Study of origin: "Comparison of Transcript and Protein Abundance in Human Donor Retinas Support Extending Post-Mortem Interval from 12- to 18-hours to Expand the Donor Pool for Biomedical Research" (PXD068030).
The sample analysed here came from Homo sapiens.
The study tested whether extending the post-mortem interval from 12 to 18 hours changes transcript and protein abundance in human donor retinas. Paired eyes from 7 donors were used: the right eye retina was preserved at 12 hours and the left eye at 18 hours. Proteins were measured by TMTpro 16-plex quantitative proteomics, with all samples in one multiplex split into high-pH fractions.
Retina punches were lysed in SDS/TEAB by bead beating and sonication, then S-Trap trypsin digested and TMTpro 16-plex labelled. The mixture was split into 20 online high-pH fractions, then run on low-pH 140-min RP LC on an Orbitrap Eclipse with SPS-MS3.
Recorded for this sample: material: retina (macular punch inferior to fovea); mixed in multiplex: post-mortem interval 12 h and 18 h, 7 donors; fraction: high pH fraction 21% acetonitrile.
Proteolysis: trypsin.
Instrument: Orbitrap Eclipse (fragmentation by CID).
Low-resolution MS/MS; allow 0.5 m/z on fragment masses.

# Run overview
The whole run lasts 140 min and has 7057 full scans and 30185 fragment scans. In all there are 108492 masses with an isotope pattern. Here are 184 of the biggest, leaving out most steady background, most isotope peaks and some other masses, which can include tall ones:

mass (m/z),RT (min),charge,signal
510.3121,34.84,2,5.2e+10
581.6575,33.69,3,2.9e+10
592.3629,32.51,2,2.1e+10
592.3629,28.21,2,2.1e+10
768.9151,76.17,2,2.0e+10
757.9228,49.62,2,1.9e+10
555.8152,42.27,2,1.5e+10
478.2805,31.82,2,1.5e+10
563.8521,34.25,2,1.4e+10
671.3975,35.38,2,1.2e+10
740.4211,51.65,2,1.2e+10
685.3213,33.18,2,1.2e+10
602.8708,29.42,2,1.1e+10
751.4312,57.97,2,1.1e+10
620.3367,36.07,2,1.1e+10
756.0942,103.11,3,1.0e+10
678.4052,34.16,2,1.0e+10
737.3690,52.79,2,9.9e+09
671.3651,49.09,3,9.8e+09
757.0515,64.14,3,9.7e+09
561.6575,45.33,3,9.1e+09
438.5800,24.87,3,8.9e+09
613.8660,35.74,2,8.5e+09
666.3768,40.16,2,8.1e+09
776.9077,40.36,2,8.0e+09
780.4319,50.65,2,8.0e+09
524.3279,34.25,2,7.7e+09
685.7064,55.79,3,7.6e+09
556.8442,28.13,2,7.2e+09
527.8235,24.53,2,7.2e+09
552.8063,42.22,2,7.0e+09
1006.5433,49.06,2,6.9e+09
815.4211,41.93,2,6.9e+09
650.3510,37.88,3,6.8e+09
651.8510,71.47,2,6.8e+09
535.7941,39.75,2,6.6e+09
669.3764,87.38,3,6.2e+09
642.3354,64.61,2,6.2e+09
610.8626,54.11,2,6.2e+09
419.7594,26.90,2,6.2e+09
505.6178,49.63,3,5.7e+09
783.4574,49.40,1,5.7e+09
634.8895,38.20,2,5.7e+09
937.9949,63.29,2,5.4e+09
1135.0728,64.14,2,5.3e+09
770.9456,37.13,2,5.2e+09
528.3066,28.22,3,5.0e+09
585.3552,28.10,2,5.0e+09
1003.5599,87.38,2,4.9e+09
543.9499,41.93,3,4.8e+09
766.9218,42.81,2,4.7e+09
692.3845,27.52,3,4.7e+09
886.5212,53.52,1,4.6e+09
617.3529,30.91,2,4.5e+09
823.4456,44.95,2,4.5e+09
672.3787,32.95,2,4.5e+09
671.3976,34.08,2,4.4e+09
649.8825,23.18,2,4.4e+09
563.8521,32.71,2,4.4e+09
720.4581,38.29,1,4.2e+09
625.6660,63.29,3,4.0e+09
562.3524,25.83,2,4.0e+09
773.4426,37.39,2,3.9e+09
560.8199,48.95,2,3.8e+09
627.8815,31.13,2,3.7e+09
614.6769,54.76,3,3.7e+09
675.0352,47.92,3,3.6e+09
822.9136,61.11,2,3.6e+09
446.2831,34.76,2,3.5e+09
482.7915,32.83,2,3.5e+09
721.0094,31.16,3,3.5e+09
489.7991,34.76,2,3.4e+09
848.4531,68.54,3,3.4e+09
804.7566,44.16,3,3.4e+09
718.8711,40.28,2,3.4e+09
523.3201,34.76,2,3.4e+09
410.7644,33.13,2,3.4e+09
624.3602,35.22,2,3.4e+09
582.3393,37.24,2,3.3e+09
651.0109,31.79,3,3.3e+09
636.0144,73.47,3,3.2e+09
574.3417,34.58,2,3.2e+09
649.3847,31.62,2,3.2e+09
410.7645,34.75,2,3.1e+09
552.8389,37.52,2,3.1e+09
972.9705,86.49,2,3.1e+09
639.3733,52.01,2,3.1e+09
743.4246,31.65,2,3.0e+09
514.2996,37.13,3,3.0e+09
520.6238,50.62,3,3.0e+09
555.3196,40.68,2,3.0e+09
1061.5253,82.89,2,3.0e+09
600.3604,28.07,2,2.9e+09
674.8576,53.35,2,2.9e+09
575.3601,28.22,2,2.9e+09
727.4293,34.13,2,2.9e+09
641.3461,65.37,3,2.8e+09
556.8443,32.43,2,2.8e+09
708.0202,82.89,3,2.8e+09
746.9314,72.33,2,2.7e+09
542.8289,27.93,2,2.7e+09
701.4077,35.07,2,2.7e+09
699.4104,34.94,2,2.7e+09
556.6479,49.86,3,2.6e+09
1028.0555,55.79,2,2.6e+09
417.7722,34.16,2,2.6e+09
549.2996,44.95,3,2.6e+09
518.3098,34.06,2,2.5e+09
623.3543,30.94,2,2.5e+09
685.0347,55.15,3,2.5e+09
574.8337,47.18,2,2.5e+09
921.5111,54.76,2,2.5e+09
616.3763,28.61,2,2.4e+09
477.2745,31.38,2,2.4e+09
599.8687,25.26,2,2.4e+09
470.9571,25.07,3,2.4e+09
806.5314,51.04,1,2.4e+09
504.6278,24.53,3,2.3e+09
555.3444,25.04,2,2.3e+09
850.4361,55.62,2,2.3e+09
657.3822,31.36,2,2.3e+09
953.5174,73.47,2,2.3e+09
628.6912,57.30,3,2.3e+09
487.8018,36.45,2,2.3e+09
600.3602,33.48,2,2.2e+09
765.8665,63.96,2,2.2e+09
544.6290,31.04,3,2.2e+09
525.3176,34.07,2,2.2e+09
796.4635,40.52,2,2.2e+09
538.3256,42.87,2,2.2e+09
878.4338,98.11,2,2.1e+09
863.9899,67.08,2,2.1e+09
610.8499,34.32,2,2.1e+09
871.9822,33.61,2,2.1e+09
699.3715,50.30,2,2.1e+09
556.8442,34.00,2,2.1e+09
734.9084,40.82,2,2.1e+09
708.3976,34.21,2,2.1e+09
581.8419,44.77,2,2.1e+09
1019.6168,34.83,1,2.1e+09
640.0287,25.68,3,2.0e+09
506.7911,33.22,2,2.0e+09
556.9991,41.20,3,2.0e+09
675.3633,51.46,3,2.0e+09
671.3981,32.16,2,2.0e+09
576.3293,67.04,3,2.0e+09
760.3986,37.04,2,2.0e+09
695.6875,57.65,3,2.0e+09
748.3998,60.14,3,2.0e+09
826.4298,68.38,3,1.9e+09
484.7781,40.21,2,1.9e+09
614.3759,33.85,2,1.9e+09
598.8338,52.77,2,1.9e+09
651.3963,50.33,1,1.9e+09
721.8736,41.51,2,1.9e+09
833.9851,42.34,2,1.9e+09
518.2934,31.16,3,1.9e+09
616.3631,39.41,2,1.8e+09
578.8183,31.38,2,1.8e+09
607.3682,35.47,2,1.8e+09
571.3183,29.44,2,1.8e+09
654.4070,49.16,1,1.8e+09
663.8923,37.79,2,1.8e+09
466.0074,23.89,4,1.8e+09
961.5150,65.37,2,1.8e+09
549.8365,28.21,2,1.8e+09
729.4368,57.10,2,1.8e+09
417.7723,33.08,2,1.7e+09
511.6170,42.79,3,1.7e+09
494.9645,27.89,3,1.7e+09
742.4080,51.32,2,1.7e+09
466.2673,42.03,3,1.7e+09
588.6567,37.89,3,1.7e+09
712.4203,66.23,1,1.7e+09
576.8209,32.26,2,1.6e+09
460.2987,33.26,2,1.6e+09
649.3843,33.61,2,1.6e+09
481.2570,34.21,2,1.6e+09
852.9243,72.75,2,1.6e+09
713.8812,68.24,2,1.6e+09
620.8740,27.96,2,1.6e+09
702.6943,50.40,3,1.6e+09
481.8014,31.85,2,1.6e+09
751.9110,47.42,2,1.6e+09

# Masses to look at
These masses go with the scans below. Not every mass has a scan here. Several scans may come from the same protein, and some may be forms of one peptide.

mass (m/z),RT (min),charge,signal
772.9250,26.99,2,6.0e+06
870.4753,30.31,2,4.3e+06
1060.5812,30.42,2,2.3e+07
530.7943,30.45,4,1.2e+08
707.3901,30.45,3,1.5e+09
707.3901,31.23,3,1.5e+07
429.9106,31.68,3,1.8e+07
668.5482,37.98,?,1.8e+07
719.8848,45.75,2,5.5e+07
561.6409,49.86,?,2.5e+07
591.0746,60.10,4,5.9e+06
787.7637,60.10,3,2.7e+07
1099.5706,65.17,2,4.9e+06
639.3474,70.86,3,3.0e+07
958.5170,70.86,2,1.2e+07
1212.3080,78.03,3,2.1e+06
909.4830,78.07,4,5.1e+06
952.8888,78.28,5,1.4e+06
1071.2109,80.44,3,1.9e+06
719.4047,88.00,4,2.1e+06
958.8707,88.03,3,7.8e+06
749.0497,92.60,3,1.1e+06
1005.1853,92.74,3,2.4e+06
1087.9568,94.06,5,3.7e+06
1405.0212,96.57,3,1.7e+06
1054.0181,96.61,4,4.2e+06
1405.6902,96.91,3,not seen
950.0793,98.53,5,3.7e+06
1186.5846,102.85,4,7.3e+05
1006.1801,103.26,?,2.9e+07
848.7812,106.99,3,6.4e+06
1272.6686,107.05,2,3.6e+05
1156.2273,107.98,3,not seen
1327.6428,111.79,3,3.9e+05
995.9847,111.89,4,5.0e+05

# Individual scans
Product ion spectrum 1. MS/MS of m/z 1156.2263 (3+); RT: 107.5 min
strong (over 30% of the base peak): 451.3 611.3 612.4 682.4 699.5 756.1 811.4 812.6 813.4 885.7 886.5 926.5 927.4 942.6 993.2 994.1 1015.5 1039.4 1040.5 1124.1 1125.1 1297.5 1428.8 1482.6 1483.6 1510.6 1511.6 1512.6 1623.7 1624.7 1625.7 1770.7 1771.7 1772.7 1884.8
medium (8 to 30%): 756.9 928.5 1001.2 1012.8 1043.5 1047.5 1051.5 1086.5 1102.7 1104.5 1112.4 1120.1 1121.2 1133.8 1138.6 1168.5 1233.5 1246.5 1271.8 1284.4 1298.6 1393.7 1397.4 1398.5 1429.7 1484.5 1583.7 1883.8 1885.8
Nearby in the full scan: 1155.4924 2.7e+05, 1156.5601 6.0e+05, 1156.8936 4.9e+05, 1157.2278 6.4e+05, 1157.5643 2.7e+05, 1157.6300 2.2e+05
Leading candidate: [TMTpro]-MC[Carbamidomethyl]EEEEGDLLLFLTGQEEIDEAC[Carbamidomethyl]K[TMTpro], probability 99%
Source protein: ATP-dependent RNA helicase DHX15 (DHX15, O43143)
Marked peaks: [(451.3, "y1"), (611.3, "y2"), (612.4, "y2 iso1"), (682.4, "y3"), (811.4, "y4"), (885.7, "b12++"), (926.5, "y5"), (927.4, "y5 iso1"), (942.6, "b13++"), (993.2, "b14++"), (1039.4, "y6"), (1112.4, "b6"), (1168.5, "y7"), (1284.4, "b8"), (1297.5, "y8"), (1298.6, "y8 iso1"), (1397.4, "b9"), (1428.8, "b22++"), (1482.6, "y10"), (1483.6, "y10 iso1"), (1510.6, "b10"), (1511.6, "b10 iso1"), (1583.7, "y11"), (1623.7, "b11"), (1624.7, "b11 iso1"), (1770.7, "b12"), (1771.7, "b12 iso1"), (1883.8, "b13")]

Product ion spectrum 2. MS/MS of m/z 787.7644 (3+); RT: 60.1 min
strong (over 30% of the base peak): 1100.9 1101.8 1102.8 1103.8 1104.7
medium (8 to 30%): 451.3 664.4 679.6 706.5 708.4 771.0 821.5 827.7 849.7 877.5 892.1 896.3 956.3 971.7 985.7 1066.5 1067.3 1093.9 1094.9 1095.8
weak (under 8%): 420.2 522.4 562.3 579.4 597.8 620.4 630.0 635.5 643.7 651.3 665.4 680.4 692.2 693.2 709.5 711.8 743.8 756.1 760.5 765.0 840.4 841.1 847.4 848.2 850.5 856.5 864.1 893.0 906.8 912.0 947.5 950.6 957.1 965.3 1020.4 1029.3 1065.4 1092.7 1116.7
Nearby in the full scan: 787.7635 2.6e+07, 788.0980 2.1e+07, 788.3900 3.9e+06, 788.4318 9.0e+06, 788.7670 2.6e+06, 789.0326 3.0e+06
Leading candidate: [TMTpro]-DEDEWK[TMTpro]ELEQK[TMTpro], probability 99%
Source protein: Protein CDV3 homolog (CDV3, Q9UKY7)
Marked peaks: [(420.2, "b1"), (451.3, "y1"), (579.4, "y2"), (664.4, "b3"), (665.4, "b3 iso1"), (706.5, "b6++"), (708.4, "y3"), (709.5, "y3 iso1"), (771.0, "b7++"), (821.5, "y4"), (827.7, "b8++"), (849.7, "y8++"), (892.1, "b9++"), (950.6, "y5"), (956.3, "b10++"), (971.7, "y10++")]

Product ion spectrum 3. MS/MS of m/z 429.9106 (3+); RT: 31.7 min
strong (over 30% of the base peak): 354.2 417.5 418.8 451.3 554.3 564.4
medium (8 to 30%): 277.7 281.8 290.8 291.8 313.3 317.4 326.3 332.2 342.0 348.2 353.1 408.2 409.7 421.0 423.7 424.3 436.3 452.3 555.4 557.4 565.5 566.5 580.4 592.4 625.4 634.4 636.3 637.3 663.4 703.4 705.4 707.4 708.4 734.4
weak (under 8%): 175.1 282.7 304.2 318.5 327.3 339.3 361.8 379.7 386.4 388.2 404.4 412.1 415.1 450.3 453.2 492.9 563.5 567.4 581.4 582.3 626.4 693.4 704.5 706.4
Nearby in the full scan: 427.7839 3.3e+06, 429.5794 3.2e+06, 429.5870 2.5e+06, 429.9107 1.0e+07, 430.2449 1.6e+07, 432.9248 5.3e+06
Leading candidate: [TMTpro]-MQVAHLER, probability 99%
Source protein: ATP-dependent RNA helicase DHX15 (DHX15, O43143)
Marked peaks: [(175.1, "y1"), (277.7, "y4++"), (304.2, "y2"), (313.3, "y5++"), (408.2, "a1"), (436.3, "b1 or b5++"), (492.9, "b6++"), (554.3, "y4"), (555.4, "y4 iso1"), (557.4, "b7++"), (564.4, "b2"), (565.5, "b2 iso1"), (625.4, "y5"), (626.4, "y5 iso1"), (663.4, "b3"), (707.4, "y6-NH3"), (708.4, "y6-NH3 iso1"), (734.4, "b4")]

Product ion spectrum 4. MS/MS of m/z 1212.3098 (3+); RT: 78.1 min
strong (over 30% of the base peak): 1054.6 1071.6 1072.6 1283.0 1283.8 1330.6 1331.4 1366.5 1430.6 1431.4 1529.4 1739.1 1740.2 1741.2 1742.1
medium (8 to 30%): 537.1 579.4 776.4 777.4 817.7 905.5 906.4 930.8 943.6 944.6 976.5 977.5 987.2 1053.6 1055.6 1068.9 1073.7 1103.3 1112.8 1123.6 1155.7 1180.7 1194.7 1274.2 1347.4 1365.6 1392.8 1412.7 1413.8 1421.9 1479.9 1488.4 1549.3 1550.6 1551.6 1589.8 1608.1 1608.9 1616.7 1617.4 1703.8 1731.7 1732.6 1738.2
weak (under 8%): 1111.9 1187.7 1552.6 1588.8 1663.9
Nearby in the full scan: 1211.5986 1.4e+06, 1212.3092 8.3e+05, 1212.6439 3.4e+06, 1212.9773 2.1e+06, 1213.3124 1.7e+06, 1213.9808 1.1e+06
Leading candidate: [TMTpro]-VQEDEAPPRPPLPELYSPEDQPPAVPPLPR, probability 90%
Source protein: a variant or close relative of Pleckstrin homology domain-containing family A member 7 (PLEKHA7, Q6IQ23)
Marked peaks: [(579.4, "y5"), (776.4, "b4"), (777.4, "b4 iso1"), (817.7, "b12++"), (905.5, "b5"), (906.4, "b5 iso1"), (930.8, "b14++"), (943.6, "y9"), (944.6, "y9 iso1"), (976.5, "b6"), (977.5, "b6 iso1"), (987.2, "b15++"), (1053.6, "y10-H2O"), (1054.6, "y10-NH3"), (1055.6, "y10-NH3 iso1"), (1068.9, "b16++"), (1071.6, "y10"), (1072.6, "y10 iso1"), (1103.3, "b17-H2O++"), (1111.9, "b17++"), (1283.0, "b20++"), (1330.6, "y24++"), (1365.6, "y25++"), (1412.7, "y13"), (1413.8, "y13 iso1"), (1430.6, "y26++")]

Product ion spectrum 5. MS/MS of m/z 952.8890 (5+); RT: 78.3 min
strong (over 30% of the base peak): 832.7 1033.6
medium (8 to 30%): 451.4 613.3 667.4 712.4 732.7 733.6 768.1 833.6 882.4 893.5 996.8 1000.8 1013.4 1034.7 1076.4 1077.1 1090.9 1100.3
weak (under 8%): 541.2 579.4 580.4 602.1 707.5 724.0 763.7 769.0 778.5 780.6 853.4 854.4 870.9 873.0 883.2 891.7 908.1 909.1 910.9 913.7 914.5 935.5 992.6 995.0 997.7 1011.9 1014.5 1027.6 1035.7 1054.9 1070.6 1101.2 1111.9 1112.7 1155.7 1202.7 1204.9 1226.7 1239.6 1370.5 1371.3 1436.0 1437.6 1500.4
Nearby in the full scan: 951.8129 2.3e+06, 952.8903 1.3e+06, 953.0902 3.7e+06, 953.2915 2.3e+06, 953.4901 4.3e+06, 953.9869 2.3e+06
Leading candidate: [TMTpro]-VDTGVILEEGELK[TMTpro]DDGEDSEMQVEAPSDSSVIAQQK[TMTpro], probability 90%
Source protein: Cleavage and polyadenylation specificity factor subunit 2 (CPSF2, Q9P2I0)
Marked peaks: [(451.4, "y1"), (579.4, "y2"), (707.5, "y3"), (732.7, "y11++"), (768.1, "y12++"), (778.5, "y4"), (832.7, "y13++"), (882.4, "y14++"), (891.7, "y5"), (996.8, "b13++")]

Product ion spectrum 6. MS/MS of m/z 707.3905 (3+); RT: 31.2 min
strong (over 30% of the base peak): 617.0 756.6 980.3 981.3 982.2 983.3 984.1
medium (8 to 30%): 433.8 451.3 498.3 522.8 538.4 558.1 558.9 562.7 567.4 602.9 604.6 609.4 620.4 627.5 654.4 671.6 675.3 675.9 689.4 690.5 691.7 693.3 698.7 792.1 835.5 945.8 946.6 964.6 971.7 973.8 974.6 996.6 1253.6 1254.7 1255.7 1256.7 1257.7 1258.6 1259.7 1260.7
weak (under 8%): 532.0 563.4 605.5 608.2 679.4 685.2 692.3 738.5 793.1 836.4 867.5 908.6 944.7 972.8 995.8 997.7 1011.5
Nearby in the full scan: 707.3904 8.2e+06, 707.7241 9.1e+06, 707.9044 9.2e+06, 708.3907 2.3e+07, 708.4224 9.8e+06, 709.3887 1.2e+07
Leading candidate: [TMTpro]-K[TMTpro]EEEEEEASK[TMTpro], probability 99%
Source protein: Alpha-internexin (INA, Q16352)
Marked peaks: [(433.8, "b2++"), (451.3, "y1"), (498.3, "b3++"), (538.4, "y2"), (563.4, "y7++"), (609.4, "y3"), (627.5, "b5++"), (738.5, "y4"), (756.6, "b7++"), (792.1, "b8++"), (835.5, "b9++"), (867.5, "y5"), (995.8, "b3"), (996.6, "y6"), (997.7, "y6 iso1"), (1253.6, "b5"), (1254.7, "y8"), (1255.7, "y8 iso1")]

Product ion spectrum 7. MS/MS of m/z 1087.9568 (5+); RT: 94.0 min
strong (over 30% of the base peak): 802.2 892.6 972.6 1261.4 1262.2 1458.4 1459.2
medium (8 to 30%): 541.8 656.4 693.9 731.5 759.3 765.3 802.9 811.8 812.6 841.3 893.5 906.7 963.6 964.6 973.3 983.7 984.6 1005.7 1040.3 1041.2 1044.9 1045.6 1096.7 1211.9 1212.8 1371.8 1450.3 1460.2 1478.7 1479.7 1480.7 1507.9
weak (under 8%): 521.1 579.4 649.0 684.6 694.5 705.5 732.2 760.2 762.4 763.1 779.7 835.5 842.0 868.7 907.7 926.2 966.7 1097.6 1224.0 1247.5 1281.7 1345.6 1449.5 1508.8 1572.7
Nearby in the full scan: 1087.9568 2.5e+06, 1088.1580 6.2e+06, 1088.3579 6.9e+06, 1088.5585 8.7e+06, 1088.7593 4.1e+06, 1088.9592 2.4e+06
Leading candidate: [TMTpro]-EEK[TMTpro]DGELNVLDDILTEVPEQDDELYNPESEQDK[TMTpro]NEK[TMTpro], probability 99%
Source protein: YTH domain-containing protein 1 (YTHDC1, Q96MU7)
Marked peaks: [(649.0, "b6++"), (694.5, "y3"), (705.5, "b7++"), (762.4, "b8++"), (811.8, "b9++"), (868.7, "b10++"), (906.7, "y10++"), (926.2, "b11++"), (963.6, "y11++"), (972.6, "y19+++"), (983.7, "b12++"), (1005.7, "y20+++"), (1040.3, "b13++"), (1096.7, "b14++"), (1211.9, "b16++"), (1261.4, "b17++"), (1458.4, "y19++"), (1507.9, "y20++")]

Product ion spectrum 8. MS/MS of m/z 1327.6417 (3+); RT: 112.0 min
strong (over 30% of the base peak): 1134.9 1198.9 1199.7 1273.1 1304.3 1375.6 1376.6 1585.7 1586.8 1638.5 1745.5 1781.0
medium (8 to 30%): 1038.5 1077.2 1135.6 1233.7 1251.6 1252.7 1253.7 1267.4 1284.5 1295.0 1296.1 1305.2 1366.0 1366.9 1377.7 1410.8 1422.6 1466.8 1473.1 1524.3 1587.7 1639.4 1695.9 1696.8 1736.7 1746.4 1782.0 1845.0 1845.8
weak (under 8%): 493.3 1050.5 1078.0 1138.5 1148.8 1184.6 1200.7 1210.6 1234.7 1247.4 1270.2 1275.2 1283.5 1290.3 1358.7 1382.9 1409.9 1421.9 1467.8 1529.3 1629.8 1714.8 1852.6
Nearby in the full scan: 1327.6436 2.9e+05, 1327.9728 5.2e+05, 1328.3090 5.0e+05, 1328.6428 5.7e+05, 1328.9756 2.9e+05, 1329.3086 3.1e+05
Leading candidate: [TMTpro]-EAAYNAITLPEEFHDFDQPLPDLDDIDVAQQF, probability 90%
Source protein: Double-strand-break repair protein rad21 homolog (RAD21, O60216)
Marked peaks: [(493.3, "y4"), (1050.5, "y9"), (1077.2, "b16++"), (1134.9, "b17++"), (1138.5, "b8"), (1198.9, "b18++"), (1233.7, "b9-H2O"), (1247.4, "b19++"), (1251.6, "b9"), (1252.7, "y21++"), (1295.0, "b20-H2O++ or b20-NH3++"), (1358.7, "y12-NH3"), (1366.0, "y23++"), (1375.6, "y12"), (1376.6, "y12 iso1"), (1409.9, "b22++"), (1422.6, "y24++"), (1473.1, "y25++"), (1529.3, "y26++"), (1585.7, "y14"), (1586.8, "y14 iso1")]

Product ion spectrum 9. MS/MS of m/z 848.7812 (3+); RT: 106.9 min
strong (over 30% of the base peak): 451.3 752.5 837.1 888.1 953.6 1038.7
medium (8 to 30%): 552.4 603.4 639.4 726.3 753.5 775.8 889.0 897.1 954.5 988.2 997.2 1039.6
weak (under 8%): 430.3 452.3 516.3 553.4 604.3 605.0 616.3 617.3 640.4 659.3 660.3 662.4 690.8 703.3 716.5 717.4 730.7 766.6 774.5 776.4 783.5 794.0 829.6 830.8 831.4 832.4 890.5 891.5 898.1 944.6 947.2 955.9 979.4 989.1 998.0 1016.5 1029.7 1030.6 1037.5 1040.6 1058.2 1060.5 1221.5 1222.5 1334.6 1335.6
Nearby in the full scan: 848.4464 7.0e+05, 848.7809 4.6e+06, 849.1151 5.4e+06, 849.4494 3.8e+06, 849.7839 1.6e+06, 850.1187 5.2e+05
Leading candidate: TSQIGESFEEILEETVISTK[TMTpro], probability 99%
Source protein: Alpha-internexin (INA, Q16352)
Marked peaks: [(430.3, "b4"), (451.3, "y1"), (452.3, "y1 iso1"), (552.4, "y2"), (553.4, "y2 iso1"), (616.3, "b6"), (617.3, "b6 iso1"), (639.4, "y3"), (640.4, "y3 iso1"), (703.3, "b7"), (752.5, "y4"), (753.5, "y4 iso1"), (783.5, "y11++"), (888.1, "b16-H2O++"), (897.1, "b16++"), (944.6, "b17-H2O++"), (953.6, "b17++"), (979.4, "b9"), (988.2, "b18-H2O++"), (997.2, "b18++"), (1029.7, "y15++"), (1038.7, "b19-H2O++"), (1058.2, "y16++"), (1221.5, "b11"), (1222.5, "b11 iso1"), (1334.6, "b12"), (1335.6, "b12 iso1")]

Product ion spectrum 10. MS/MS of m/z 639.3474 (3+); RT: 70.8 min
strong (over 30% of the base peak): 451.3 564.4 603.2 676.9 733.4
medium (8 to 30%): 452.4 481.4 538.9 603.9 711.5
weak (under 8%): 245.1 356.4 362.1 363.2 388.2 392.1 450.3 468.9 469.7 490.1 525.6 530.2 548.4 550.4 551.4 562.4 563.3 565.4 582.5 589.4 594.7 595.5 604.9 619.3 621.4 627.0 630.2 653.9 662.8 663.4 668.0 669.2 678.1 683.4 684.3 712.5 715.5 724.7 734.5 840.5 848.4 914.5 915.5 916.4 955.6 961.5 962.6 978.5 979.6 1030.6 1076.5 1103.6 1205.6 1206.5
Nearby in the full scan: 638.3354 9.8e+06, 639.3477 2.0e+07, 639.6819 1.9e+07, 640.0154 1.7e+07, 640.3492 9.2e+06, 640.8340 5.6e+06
Leading candidate: [TMTpro]-GGEADNLDEFLK[TMTpro], probability 99%
Source protein: Double-strand-break repair protein rad21 homolog (RAD21, O60216)
Marked peaks: [(362.1, "b1"), (451.3, "y1"), (452.4, "y1 iso1"), (481.4, "b7++"), (538.9, "b8++"), (564.4, "y2"), (565.4, "y2 iso1"), (603.2, "b9++"), (619.3, "b4"), (668.0, "b10-H2O++"), (676.9, "b10++"), (711.5, "y3"), (712.5, "y3 iso1"), (733.4, "b11++"), (848.4, "b6"), (961.5, "b7"), (962.6, "b7 iso1"), (1205.6, "b9"), (1206.5, "b9 iso1")]

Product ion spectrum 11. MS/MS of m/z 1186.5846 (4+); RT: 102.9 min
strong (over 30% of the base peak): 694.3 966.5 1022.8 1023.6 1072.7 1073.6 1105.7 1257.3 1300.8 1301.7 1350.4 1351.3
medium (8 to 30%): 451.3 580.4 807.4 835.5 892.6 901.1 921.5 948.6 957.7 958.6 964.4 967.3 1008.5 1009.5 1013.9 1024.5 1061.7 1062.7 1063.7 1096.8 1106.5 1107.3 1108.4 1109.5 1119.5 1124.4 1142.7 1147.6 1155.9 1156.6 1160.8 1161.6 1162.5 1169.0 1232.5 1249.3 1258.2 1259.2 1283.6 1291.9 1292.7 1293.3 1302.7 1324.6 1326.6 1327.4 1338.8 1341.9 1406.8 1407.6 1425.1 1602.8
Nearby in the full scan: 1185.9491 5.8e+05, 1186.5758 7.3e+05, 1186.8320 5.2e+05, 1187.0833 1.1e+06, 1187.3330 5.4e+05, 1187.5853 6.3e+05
Leading candidate: [TMTpro]-EIMR[Deamidated]EGSAFEDDDMLVSTTTSNLLLESEQSTSNLNEK[TMTpro], probability 85%
Source protein: Double-strand-break repair protein rad21 homolog (RAD21, O60216)
Marked peaks: [(451.3, "y1"), (580.4, "y2"), (694.3, "y3"), (807.4, "y4"), (835.5, "b4 or y12++"), (901.1, "b13++"), (921.5, "y5"), (948.6, "y14++"), (964.4, "b5"), (966.5, "b14++"), (1008.5, "y6"), (1009.5, "y6 iso1"), (1022.8, "b15++"), (1072.7, "b16++"), (1105.7, "y17++"), (1108.4, "b7"), (1109.5, "y7"), (1156.6, "y18++"), (1162.5, "b8-NH3"), (1257.3, "y20++"), (1300.8, "y21++"), (1324.6, "y9"), (1326.6, "b9"), (1327.4, "b9 iso1"), (1350.4, "y22++"), (1406.8, "y23++")]

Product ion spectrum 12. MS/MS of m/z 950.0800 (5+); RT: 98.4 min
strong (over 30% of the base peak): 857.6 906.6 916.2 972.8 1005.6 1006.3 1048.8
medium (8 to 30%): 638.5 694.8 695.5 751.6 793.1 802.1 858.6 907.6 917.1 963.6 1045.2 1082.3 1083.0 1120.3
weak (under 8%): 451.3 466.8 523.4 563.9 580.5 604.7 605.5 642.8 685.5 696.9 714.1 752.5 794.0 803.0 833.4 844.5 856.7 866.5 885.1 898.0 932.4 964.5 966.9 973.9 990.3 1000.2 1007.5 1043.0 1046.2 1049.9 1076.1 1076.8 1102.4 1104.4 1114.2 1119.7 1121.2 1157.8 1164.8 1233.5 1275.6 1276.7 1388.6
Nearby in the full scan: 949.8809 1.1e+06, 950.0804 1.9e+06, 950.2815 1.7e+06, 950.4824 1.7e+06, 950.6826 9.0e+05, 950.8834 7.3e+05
Leading candidate: [TMTpro]-DGELNVLDDILTEVPEQDDELYNPESEQDK[TMTpro]NEK[TMTpro] as its M+1 isotope, probability 98%
Source protein: YTH domain-containing protein 1 (YTHDC1, Q96MU7)
Marked peaks: [(451.3, "y1"), (580.5, "y2"), (638.5, "b9++"), (694.8, "b10++ or y3"), (751.6, "b11++"), (802.1, "b12++"), (833.4, "b5"), (906.6, "y10++"), (916.2, "b14++"), (932.4, "b6"), (963.6, "y11++"), (972.8, "y19+++"), (1005.6, "y20+++"), (1045.2, "y12++"), (1048.8, "y21+++"), (1082.3, "y22+++"), (1120.3, "y23+++"), (1275.6, "b9"), (1276.7, "b9 iso1"), (1388.6, "b10")]

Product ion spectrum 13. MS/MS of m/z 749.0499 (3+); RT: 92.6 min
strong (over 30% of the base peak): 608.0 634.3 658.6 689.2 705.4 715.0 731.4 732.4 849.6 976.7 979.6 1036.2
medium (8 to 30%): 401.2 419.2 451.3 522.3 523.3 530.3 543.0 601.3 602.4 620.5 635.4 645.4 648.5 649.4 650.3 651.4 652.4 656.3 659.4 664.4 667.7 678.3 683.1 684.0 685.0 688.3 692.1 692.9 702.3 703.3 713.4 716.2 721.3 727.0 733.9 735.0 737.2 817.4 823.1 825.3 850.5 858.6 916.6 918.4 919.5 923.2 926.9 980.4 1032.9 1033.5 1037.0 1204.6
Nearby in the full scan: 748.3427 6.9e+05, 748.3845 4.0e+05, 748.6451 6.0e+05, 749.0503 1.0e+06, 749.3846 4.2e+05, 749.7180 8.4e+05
Leading candidate: [TMTpro]-GQSTFMEELTDTAEIIR, probability 90%
Source protein: DNA mismatch repair protein Msh3 (MSH3, P20585)
Marked peaks: [(401.2, "y3"), (530.3, "y4"), (601.3, "y5"), (608.0, "b8++"), (645.4, "y11++"), (664.4, "b9++"), (678.3, "b4"), (702.3, "y6"), (715.0, "b10++"), (817.4, "y7"), (823.1, "b12++"), (825.3, "b5"), (849.6, "b13-H2O++"), (858.6, "b13++"), (918.4, "y8"), (919.5, "y8 iso1"), (923.2, "b14++"), (979.6, "b15++"), (1036.2, "b16++")]

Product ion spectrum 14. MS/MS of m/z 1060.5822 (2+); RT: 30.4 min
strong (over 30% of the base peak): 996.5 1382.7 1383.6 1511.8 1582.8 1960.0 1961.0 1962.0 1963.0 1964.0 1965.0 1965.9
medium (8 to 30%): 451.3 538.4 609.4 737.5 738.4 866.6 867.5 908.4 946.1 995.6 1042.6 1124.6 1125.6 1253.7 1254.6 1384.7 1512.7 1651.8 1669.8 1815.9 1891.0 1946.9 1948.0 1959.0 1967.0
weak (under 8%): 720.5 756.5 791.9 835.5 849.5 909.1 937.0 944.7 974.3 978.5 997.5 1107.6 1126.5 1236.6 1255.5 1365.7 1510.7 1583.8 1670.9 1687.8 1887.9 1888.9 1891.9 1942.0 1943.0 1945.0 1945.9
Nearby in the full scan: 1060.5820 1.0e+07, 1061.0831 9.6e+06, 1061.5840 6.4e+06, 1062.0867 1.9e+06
Same neutral mass as scan 6, in a different charge state. Recurring here: that scan's b9++, y1, y2, y3, y4, y5, y6 and y8.
Leading candidate: [TMTpro]-K[TMTpro]EEEEEEASK[TMTpro], probability 99%
Source protein: Alpha-internexin (INA, Q16352)
Marked peaks: [(451.3, "y1"), (538.4, "y2"), (609.4, "y3"), (720.5, "y4-H2O"), (737.5, "b1"), (738.4, "y4"), (756.5, "b7++"), (791.9, "b8++"), (835.5, "b9++"), (866.6, "b2"), (867.5, "y5"), (995.6, "b3"), (996.5, "y6"), (997.5, "y6 iso1"), (1124.6, "b4"), (1125.6, "y7"), (1126.5, "y7 iso1"), (1253.7, "b5"), (1254.6, "y8"), (1255.5, "y8 iso1"), (1382.7, "b6"), (1383.6, "y9"), (1384.7, "y9 iso1"), (1511.8, "b7"), (1512.7, "b7 iso1"), (1582.8, "b8"), (1583.8, "b8 iso1"), (1651.8, "b9-H2O"), (1669.8, "b9"), (1670.9, "b9 iso1")]

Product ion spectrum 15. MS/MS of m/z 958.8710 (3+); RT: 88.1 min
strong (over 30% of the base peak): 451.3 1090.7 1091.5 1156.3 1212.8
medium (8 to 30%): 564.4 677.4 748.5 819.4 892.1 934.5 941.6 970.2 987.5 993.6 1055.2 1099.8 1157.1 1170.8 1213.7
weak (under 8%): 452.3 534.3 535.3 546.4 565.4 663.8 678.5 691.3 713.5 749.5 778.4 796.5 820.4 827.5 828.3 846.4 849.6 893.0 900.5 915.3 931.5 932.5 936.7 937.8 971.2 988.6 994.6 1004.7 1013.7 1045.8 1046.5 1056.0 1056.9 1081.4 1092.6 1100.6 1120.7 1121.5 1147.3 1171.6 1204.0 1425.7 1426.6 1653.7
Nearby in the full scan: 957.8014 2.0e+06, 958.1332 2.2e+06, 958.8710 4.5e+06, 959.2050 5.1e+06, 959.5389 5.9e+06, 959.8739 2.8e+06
Leading candidate: [TMTpro]-GEAEQPAPELVEVEVGSTALLK[TMTpro], probability 99%
Source protein: Cell surface glycoprotein MUC18 (MCAM, P43121)
Marked peaks: [(451.3, "y1"), (452.3, "y1 iso1"), (534.3, "a3"), (546.4, "y2-H2O"), (564.4, "y2"), (565.4, "y2 iso1"), (677.4, "y3"), (678.5, "y3 iso1"), (691.3, "b4"), (713.5, "b11++"), (748.5, "y4"), (749.5, "y4 iso1"), (819.4, "b5"), (820.4, "b5 iso1"), (827.5, "b13++"), (849.6, "y5"), (892.1, "b14++"), (932.5, "b15-H2O++"), (936.7, "y6"), (937.8, "y6 iso1"), (941.6, "b15++"), (970.2, "b16++"), (987.5, "b7"), (988.6, "b7 iso1"), (993.6, "y7"), (994.6, "y7 iso1"), (1013.7, "b17++"), (1055.2, "b18-H2O++"), (1090.7, "b19-H2O++"), (1099.8, "b19++"), (1156.3, "b20++"), (1212.8, "b21++"), (1425.7, "b11"), (1426.6, "b11 iso1"), (1653.7, "b13")]

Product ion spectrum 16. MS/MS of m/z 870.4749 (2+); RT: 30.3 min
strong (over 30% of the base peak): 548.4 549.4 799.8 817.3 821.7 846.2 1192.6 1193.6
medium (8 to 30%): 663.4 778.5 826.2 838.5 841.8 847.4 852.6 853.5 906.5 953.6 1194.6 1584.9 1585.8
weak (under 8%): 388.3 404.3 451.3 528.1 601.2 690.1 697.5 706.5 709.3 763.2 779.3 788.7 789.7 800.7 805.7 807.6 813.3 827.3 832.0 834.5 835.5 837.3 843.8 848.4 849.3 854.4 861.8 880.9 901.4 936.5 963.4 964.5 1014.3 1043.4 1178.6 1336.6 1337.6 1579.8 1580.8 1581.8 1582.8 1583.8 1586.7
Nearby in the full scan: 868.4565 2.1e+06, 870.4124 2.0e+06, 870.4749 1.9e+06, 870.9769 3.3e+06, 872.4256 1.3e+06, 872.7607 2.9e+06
Leading candidate: [TMTpro]-VSASEQGGGDPK[TMTpro], probability 99%
Source protein: SUN domain-containing ossification factor (SUCO, Q9UBS9)
Marked peaks: [(404.3, "b1"), (451.3, "y1"), (548.4, "y2"), (549.4, "y2 iso1"), (663.4, "y3"), (778.5, "b5"), (834.5, "y6"), (906.5, "b6"), (963.4, "b7"), (1178.6, "y9"), (1192.6, "b10"), (1193.6, "b10 iso1")]

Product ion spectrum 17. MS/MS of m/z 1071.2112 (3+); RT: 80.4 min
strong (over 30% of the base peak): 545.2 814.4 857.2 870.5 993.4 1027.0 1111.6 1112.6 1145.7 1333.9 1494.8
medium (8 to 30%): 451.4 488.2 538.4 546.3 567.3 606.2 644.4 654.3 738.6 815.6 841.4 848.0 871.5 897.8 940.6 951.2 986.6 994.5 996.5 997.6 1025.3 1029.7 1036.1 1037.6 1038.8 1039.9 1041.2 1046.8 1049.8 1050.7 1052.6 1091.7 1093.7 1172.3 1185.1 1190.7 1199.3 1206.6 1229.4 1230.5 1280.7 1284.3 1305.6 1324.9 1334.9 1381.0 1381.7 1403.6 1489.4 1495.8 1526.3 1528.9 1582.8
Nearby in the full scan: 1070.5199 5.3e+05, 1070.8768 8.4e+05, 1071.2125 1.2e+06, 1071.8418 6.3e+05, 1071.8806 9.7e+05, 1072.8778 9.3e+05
Leading candidate: [TMTpro]-SYVSEPELATLSGDM[Oxidation]AQPSLGLVGPESR as its M+1 isotope, probability 85%
Source protein: Pleckstrin homology domain-containing family A member 7 (PLEKHA7, Q6IQ23)
Marked peaks: [(488.2, "y4"), (545.2, "y5"), (546.3, "y5 iso1"), (644.4, "y6"), (654.3, "b3"), (814.4, "y8"), (870.5, "b5"), (871.5, "b5 iso1"), (951.2, "b15++"), (986.6, "b16++"), (1050.7, "b17++"), (1111.6, "y11"), (1112.6, "y11 iso1"), (1199.3, "b20++"), (1280.7, "b9"), (1284.3, "b22++"), (1324.9, "b23-H2O++"), (1333.9, "b23++"), (1381.7, "b10"), (1494.8, "b11"), (1495.8, "b11 iso1")]

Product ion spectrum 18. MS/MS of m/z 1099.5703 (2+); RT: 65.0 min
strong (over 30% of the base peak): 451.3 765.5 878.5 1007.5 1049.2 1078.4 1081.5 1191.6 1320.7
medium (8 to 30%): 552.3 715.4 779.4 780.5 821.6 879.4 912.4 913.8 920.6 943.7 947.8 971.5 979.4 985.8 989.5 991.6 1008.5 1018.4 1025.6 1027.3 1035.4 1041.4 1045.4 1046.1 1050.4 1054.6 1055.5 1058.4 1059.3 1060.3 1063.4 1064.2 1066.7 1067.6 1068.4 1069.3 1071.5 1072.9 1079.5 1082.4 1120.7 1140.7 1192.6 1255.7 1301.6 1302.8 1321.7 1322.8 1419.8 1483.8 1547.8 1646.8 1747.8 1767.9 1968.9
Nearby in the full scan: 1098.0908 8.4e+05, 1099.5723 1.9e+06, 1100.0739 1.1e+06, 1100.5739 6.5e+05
Leading candidate: [TMTpro]-GC[Carbamidomethyl]EQVEAIEYYTK[TMTpro], probability 99%
Source protein: Mechanosensitive cation channel TMEM63B (TMEM63B, Q5T3F8)
Marked peaks: [(451.3, "y1"), (552.3, "y2"), (715.4, "y3"), (765.5, "y10-H2O++"), (779.4, "b4"), (780.5, "b4 iso1"), (878.5, "y4"), (879.4, "y4 iso1"), (989.5, "b6-H2O or y5-H2O"), (1007.5, "b6 or y5"), (1078.4, "b7"), (1079.5, "b7 iso1"), (1120.7, "y6"), (1191.6, "y7"), (1192.6, "y7 iso1"), (1320.7, "y8 or b9"), (1419.8, "y9"), (1483.8, "b10"), (1547.8, "y10"), (1646.8, "b11"), (1747.8, "b12")]

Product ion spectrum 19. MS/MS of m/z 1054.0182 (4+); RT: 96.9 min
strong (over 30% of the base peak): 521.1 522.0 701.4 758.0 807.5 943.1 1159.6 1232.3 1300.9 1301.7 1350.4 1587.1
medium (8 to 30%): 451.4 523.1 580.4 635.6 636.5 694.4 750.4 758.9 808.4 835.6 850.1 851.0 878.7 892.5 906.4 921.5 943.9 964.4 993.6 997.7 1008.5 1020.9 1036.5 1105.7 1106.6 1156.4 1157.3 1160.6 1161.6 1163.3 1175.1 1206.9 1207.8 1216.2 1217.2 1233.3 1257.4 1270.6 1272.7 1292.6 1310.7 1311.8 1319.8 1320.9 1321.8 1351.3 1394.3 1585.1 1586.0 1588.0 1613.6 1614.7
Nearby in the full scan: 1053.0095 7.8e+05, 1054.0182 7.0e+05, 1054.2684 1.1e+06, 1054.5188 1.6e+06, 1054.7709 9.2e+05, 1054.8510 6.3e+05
Relative to scan 11, the neutral mass is about 530.27 Da lighter. Shared peaks include that scan's y4, y5, y6, y17++, y18++, y20++, y21++ and y22++. Shifted by that mass, divided by the ion's charge: scan 11's b14++ to 701.4 (b10++ here), b15++ to 758.0 (b11++ here).
Leading candidate: [TMTpro]-EGSAFEDDDMLVSTTTSNLLLESEQSTSNLNEK[TMTpro], probability 90%
Source protein: Double-strand-break repair protein rad21 homolog (RAD21, O60216)
Marked peaks: [(451.4, "y1"), (580.4, "y2"), (694.4, "y3"), (701.4, "b10++"), (758.0, "b11++"), (807.5, "y4"), (808.4, "y4 iso1"), (835.6, "y12++"), (921.5, "y5"), (993.6, "b16-H2O++"), (1008.5, "y6"), (1105.7, "y17++"), (1156.4, "y18++"), (1159.6, "b19++"), (1206.9, "y19++"), (1216.2, "b20++"), (1257.4, "y20++"), (1270.6, "b9"), (1272.7, "b21++"), (1300.9, "y21++"), (1350.4, "y22++"), (1587.1, "y26++"), (1613.6, "b12"), (1614.7, "b12 iso1")]

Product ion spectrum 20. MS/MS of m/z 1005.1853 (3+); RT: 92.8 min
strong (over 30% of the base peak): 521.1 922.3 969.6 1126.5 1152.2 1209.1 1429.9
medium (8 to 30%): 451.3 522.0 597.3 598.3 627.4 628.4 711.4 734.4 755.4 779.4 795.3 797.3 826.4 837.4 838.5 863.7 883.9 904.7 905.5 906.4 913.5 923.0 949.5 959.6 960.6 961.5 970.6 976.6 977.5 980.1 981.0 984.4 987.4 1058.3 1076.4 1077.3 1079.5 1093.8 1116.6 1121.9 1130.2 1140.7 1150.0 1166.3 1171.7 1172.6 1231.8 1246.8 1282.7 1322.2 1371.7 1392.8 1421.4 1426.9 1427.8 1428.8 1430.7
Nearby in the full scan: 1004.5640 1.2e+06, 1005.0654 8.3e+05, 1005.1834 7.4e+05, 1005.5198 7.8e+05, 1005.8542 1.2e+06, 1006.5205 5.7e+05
Leading candidate: [TMTpro]-GGEADNLDEFLK[TMTpro]EFENPEVPR, probability 99%
Source protein: Double-strand-break repair protein rad21 homolog (RAD21, O60216)
Marked peaks: [(597.3, "y5"), (711.4, "y6"), (734.4, "b5"), (905.5, "y12++"), (949.5, "b12++"), (961.5, "b7"), (969.6, "y13++"), (987.4, "y8"), (1076.4, "b8"), (1077.3, "b8 iso1"), (1116.6, "y9"), (1140.7, "y16++"), (1152.2, "b15++"), (1209.1, "b16++"), (1322.2, "b18++"), (1371.7, "b19++")]

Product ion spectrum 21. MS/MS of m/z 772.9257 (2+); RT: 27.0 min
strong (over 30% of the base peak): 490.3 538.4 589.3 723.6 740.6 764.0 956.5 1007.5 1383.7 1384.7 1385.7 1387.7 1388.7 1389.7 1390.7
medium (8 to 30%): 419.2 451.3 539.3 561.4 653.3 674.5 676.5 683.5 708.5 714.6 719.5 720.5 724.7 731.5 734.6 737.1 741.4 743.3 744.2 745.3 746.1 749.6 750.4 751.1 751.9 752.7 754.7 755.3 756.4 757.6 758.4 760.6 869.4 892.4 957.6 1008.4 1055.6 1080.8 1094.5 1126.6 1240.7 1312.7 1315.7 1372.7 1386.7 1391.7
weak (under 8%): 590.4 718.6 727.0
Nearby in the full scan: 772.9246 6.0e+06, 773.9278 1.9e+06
Leading candidate: [TMTpro]-NAVSSEDSK[TMTpro], probability 99%
Source protein: DNA mismatch repair protein Msh3 (MSH3, P20585)
Marked peaks: [(419.2, "b1"), (451.3, "y1"), (490.3, "b2"), (538.4, "y2"), (539.3, "y2 iso1"), (561.4, "a3"), (589.3, "b3"), (590.4, "b3 iso1"), (653.3, "y3"), (676.5, "b4"), (764.0, "p-H2O++"), (869.4, "y5"), (892.4, "b6"), (956.5, "y6"), (957.6, "y6 iso1"), (1007.5, "b7"), (1008.4, "b7 iso1"), (1055.6, "y7"), (1094.5, "b8"), (1126.6, "y8")]

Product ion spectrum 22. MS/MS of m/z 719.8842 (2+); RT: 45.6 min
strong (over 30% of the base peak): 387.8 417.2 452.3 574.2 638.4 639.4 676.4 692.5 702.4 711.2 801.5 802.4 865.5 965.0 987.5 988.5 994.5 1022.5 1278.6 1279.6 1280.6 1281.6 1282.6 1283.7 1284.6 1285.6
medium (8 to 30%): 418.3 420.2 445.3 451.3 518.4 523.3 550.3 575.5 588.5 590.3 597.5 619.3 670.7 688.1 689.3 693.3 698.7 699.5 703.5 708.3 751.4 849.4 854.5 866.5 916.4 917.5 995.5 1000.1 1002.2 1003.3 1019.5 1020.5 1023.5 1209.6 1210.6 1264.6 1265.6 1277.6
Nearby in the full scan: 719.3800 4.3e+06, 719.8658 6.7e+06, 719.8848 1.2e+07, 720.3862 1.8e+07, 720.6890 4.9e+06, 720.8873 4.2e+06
Leading candidate: [TMTpro]-FAN[Deamidated]LNEQAAR, probability 98%
Source protein: Alpha-internexin (INA, Q16352)
Marked peaks: [(445.3, "y4"), (452.3, "b1"), (523.3, "b2"), (574.2, "y5"), (638.4, "b3"), (639.4, "b3 iso1"), (711.2, "p-H2O++"), (751.4, "b4"), (801.5, "y7"), (802.4, "y7 iso1"), (865.5, "b5"), (866.5, "b5 iso1"), (916.4, "y8"), (917.5, "y8 iso1"), (987.5, "y9"), (994.5, "b6"), (995.5, "b6 iso1"), (1264.6, "b9")]

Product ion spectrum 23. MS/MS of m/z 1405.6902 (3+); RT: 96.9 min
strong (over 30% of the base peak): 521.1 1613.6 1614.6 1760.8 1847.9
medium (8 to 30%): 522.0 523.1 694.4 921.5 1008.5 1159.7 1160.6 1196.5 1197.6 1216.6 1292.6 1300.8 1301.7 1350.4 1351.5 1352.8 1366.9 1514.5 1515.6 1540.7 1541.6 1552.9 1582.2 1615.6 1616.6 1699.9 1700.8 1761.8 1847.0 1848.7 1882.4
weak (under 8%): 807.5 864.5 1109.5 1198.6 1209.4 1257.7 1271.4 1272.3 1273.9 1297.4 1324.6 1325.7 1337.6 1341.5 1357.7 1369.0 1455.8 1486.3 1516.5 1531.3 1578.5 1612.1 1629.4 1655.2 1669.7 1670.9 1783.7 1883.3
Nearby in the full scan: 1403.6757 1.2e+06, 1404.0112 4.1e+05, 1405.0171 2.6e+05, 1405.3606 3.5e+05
Leading candidate: [TMTpro]-EGSAFEDDDMLVSTTTSNLLLESEQSTSNLNEK[TMTpro] as its M+2 isotope, probability 50% or [TMTpro]-EGSAFEDDDMLVSTTTSN[Deamidated]LLLESEQSTSNLNEK[TMTpro] as its M+1 isotope, probability 35% or [TMTpro]-EGSAFEDDDMLVSTTTSNLLLESEQ[Deamidated]STSNLNEK[TMTpro] as its M+1 isotope, probability 5%
A deamidated peptide is hard to tell from a heavier isotope of the unmodified one.
Source protein: Double-strand-break repair protein rad21 homolog (RAD21, O60216)
Marked peaks, assuming the first: [(521.1, "b7++"), (694.4, "y3"), (807.5, "y4"), (921.5, "y5"), (1008.5, "y6"), (1109.5, "y7"), (1159.7, "b19++"), (1196.5, "y8"), (1197.6, "y8 iso1"), (1300.8, "y21++"), (1324.6, "y9"), (1325.7, "y9 iso1"), (1350.4, "y22++"), (1514.5, "b11"), (1515.6, "b11 iso1"), (1540.7, "y11"), (1541.6, "y11 iso1"), (1552.9, "b26++"), (1613.6, "b12"), (1614.6, "b12 iso1"), (1669.7, "y12"), (1760.8, "b30++"), (1783.7, "b14-H2O")]

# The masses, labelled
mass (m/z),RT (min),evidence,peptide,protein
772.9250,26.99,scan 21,[TMTpro]-NAVSSEDSK[TMTpro],MSH3
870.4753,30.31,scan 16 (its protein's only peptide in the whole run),[TMTpro]-VSASEQGGGDPK[TMTpro],SUCO (rests on one peptide)
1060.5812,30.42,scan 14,[TMTpro]-K[TMTpro]EEEEEEASK[TMTpro],INA
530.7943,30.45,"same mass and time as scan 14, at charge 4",[TMTpro]-K[TMTpro]EEEEEEASK[TMTpro],INA
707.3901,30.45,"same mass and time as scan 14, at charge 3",[TMTpro]-K[TMTpro]EEEEEEASK[TMTpro],INA
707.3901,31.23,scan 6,[TMTpro]-K[TMTpro]EEEEEEASK[TMTpro],INA
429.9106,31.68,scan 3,[TMTpro]-MQVAHLER,DHX15
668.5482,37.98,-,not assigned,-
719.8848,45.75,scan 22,[TMTpro]-FAN[Deamidated]LNEQAAR,INA
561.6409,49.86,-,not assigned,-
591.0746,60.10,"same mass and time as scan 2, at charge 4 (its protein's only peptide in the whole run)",[TMTpro]-DEDEWK[TMTpro]ELEQK[TMTpro],CDV3 (rests on one peptide)
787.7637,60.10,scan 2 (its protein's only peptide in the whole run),[TMTpro]-DEDEWK[TMTpro]ELEQK[TMTpro],CDV3 (rests on one peptide)
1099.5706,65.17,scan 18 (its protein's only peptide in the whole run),[TMTpro]-GC[Carbamidomethyl]EQVEAIEYYTK[TMTpro],TMEM63B (rests on one peptide)
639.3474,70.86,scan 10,[TMTpro]-GGEADNLDEFLK[TMTpro],RAD21
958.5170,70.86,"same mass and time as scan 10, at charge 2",[TMTpro]-GGEADNLDEFLK[TMTpro],RAD21
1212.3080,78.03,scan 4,[TMTpro]-VQEDEAPPRPPLPELYSPEDQPPAVPPLPR,a variant or close relative of PLEKHA7
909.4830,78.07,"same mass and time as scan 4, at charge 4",[TMTpro]-VQEDEAPPRPPLPELYSPEDQPPAVPPLPR,a variant or close relative of PLEKHA7
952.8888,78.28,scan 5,[TMTpro]-VDTGVILEEGELK[TMTpro]DDGEDSEMQVEAPSDSSVIAQQK[TMTpro],CPSF2
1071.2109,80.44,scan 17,[TMTpro]-SYVSEPELATLSGDM[Oxidation]AQPSLGLVGPESR as its M+1 isotope,PLEKHA7
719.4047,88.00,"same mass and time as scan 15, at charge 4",[TMTpro]-GEAEQPAPELVEVEVGSTALLK[TMTpro],MCAM
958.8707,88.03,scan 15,[TMTpro]-GEAEQPAPELVEVEVGSTALLK[TMTpro],MCAM
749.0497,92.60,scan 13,[TMTpro]-GQSTFMEELTDTAEIIR,MSH3
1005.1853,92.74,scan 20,[TMTpro]-GGEADNLDEFLK[TMTpro]EFENPEVPR,RAD21
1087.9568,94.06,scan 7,[TMTpro]-EEK[TMTpro]DGELNVLDDILTEVPEQDDELYNPESEQDK[TMTpro]NEK[TMTpro],YTHDC1
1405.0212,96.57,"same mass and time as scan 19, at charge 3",[TMTpro]-EGSAFEDDDMLVSTTTSNLLLESEQSTSNLNEK[TMTpro],RAD21
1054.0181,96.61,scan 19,[TMTpro]-EGSAFEDDDMLVSTTTSNLLLESEQSTSNLNEK[TMTpro],RAD21
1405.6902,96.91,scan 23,[TMTpro]-EGSAFEDDDMLVSTTTSNLLLESEQSTSNLNEK[TMTpro] as its M+2 isotope (uncertain),RAD21
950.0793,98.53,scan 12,[TMTpro]-DGELNVLDDILTEVPEQDDELYNPESEQDK[TMTpro]NEK[TMTpro] as its M+1 isotope,YTHDC1
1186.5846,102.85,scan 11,[TMTpro]-EIMR[Deamidated]EGSAFEDDDMLVSTTTSNLLLESEQSTSNLNEK[TMTpro],RAD21
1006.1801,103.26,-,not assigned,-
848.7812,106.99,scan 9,TSQIGESFEEILEETVISTK[TMTpro],INA
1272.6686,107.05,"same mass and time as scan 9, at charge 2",TSQIGESFEEILEETVISTK[TMTpro],INA
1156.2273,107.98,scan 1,[TMTpro]-MC[Carbamidomethyl]EEEEGDLLLFLTGQEEIDEAC[Carbamidomethyl]K[TMTpro],DHX15
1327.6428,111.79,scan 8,[TMTpro]-EAAYNAITLPEEFHDFDQPLPDLDDIDVAQQF,RAD21
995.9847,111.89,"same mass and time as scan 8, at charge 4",[TMTpro]-EAAYNAITLPEEFHDFDQPLPDLDDIDVAQQF,RAD21

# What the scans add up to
- Scans 1 and 3: 2 peptides of ATP-dependent RNA helicase DHX15 (DHX15, O43143). These scans cover residues 344-367 and 699-706 of its 795 residues.
- Scans 4 and 17: 2 peptides of Pleckstrin homology domain-containing family A member 7 (PLEKHA7, Q6IQ23) or of its close relatives.
- Scans 6, 9, 14 and 22: 3 peptides of Alpha-internexin (INA, Q16352). These scans cover residues 291-300, 448-457 and 463-482 of its 499 residues.
- Scans 7 and 12: 2 peptides of YTH domain-containing protein 1 (YTHDC1, Q96MU7). These scans cover residues 7-42 of its 727 residues.
- Scans 8, 10, 11, 19, 20 and 23: 5 peptides of Double-strand-break repair protein rad21 homolog (RAD21, O60216). These scans cover residues 102-133, 169-205 and 407-427 of its 631 residues.
- Scans 13 and 21: 2 peptides of DNA mismatch repair protein Msh3 (MSH3, P20585). These scans cover residues 179-187 and 948-964 of its 1137 residues.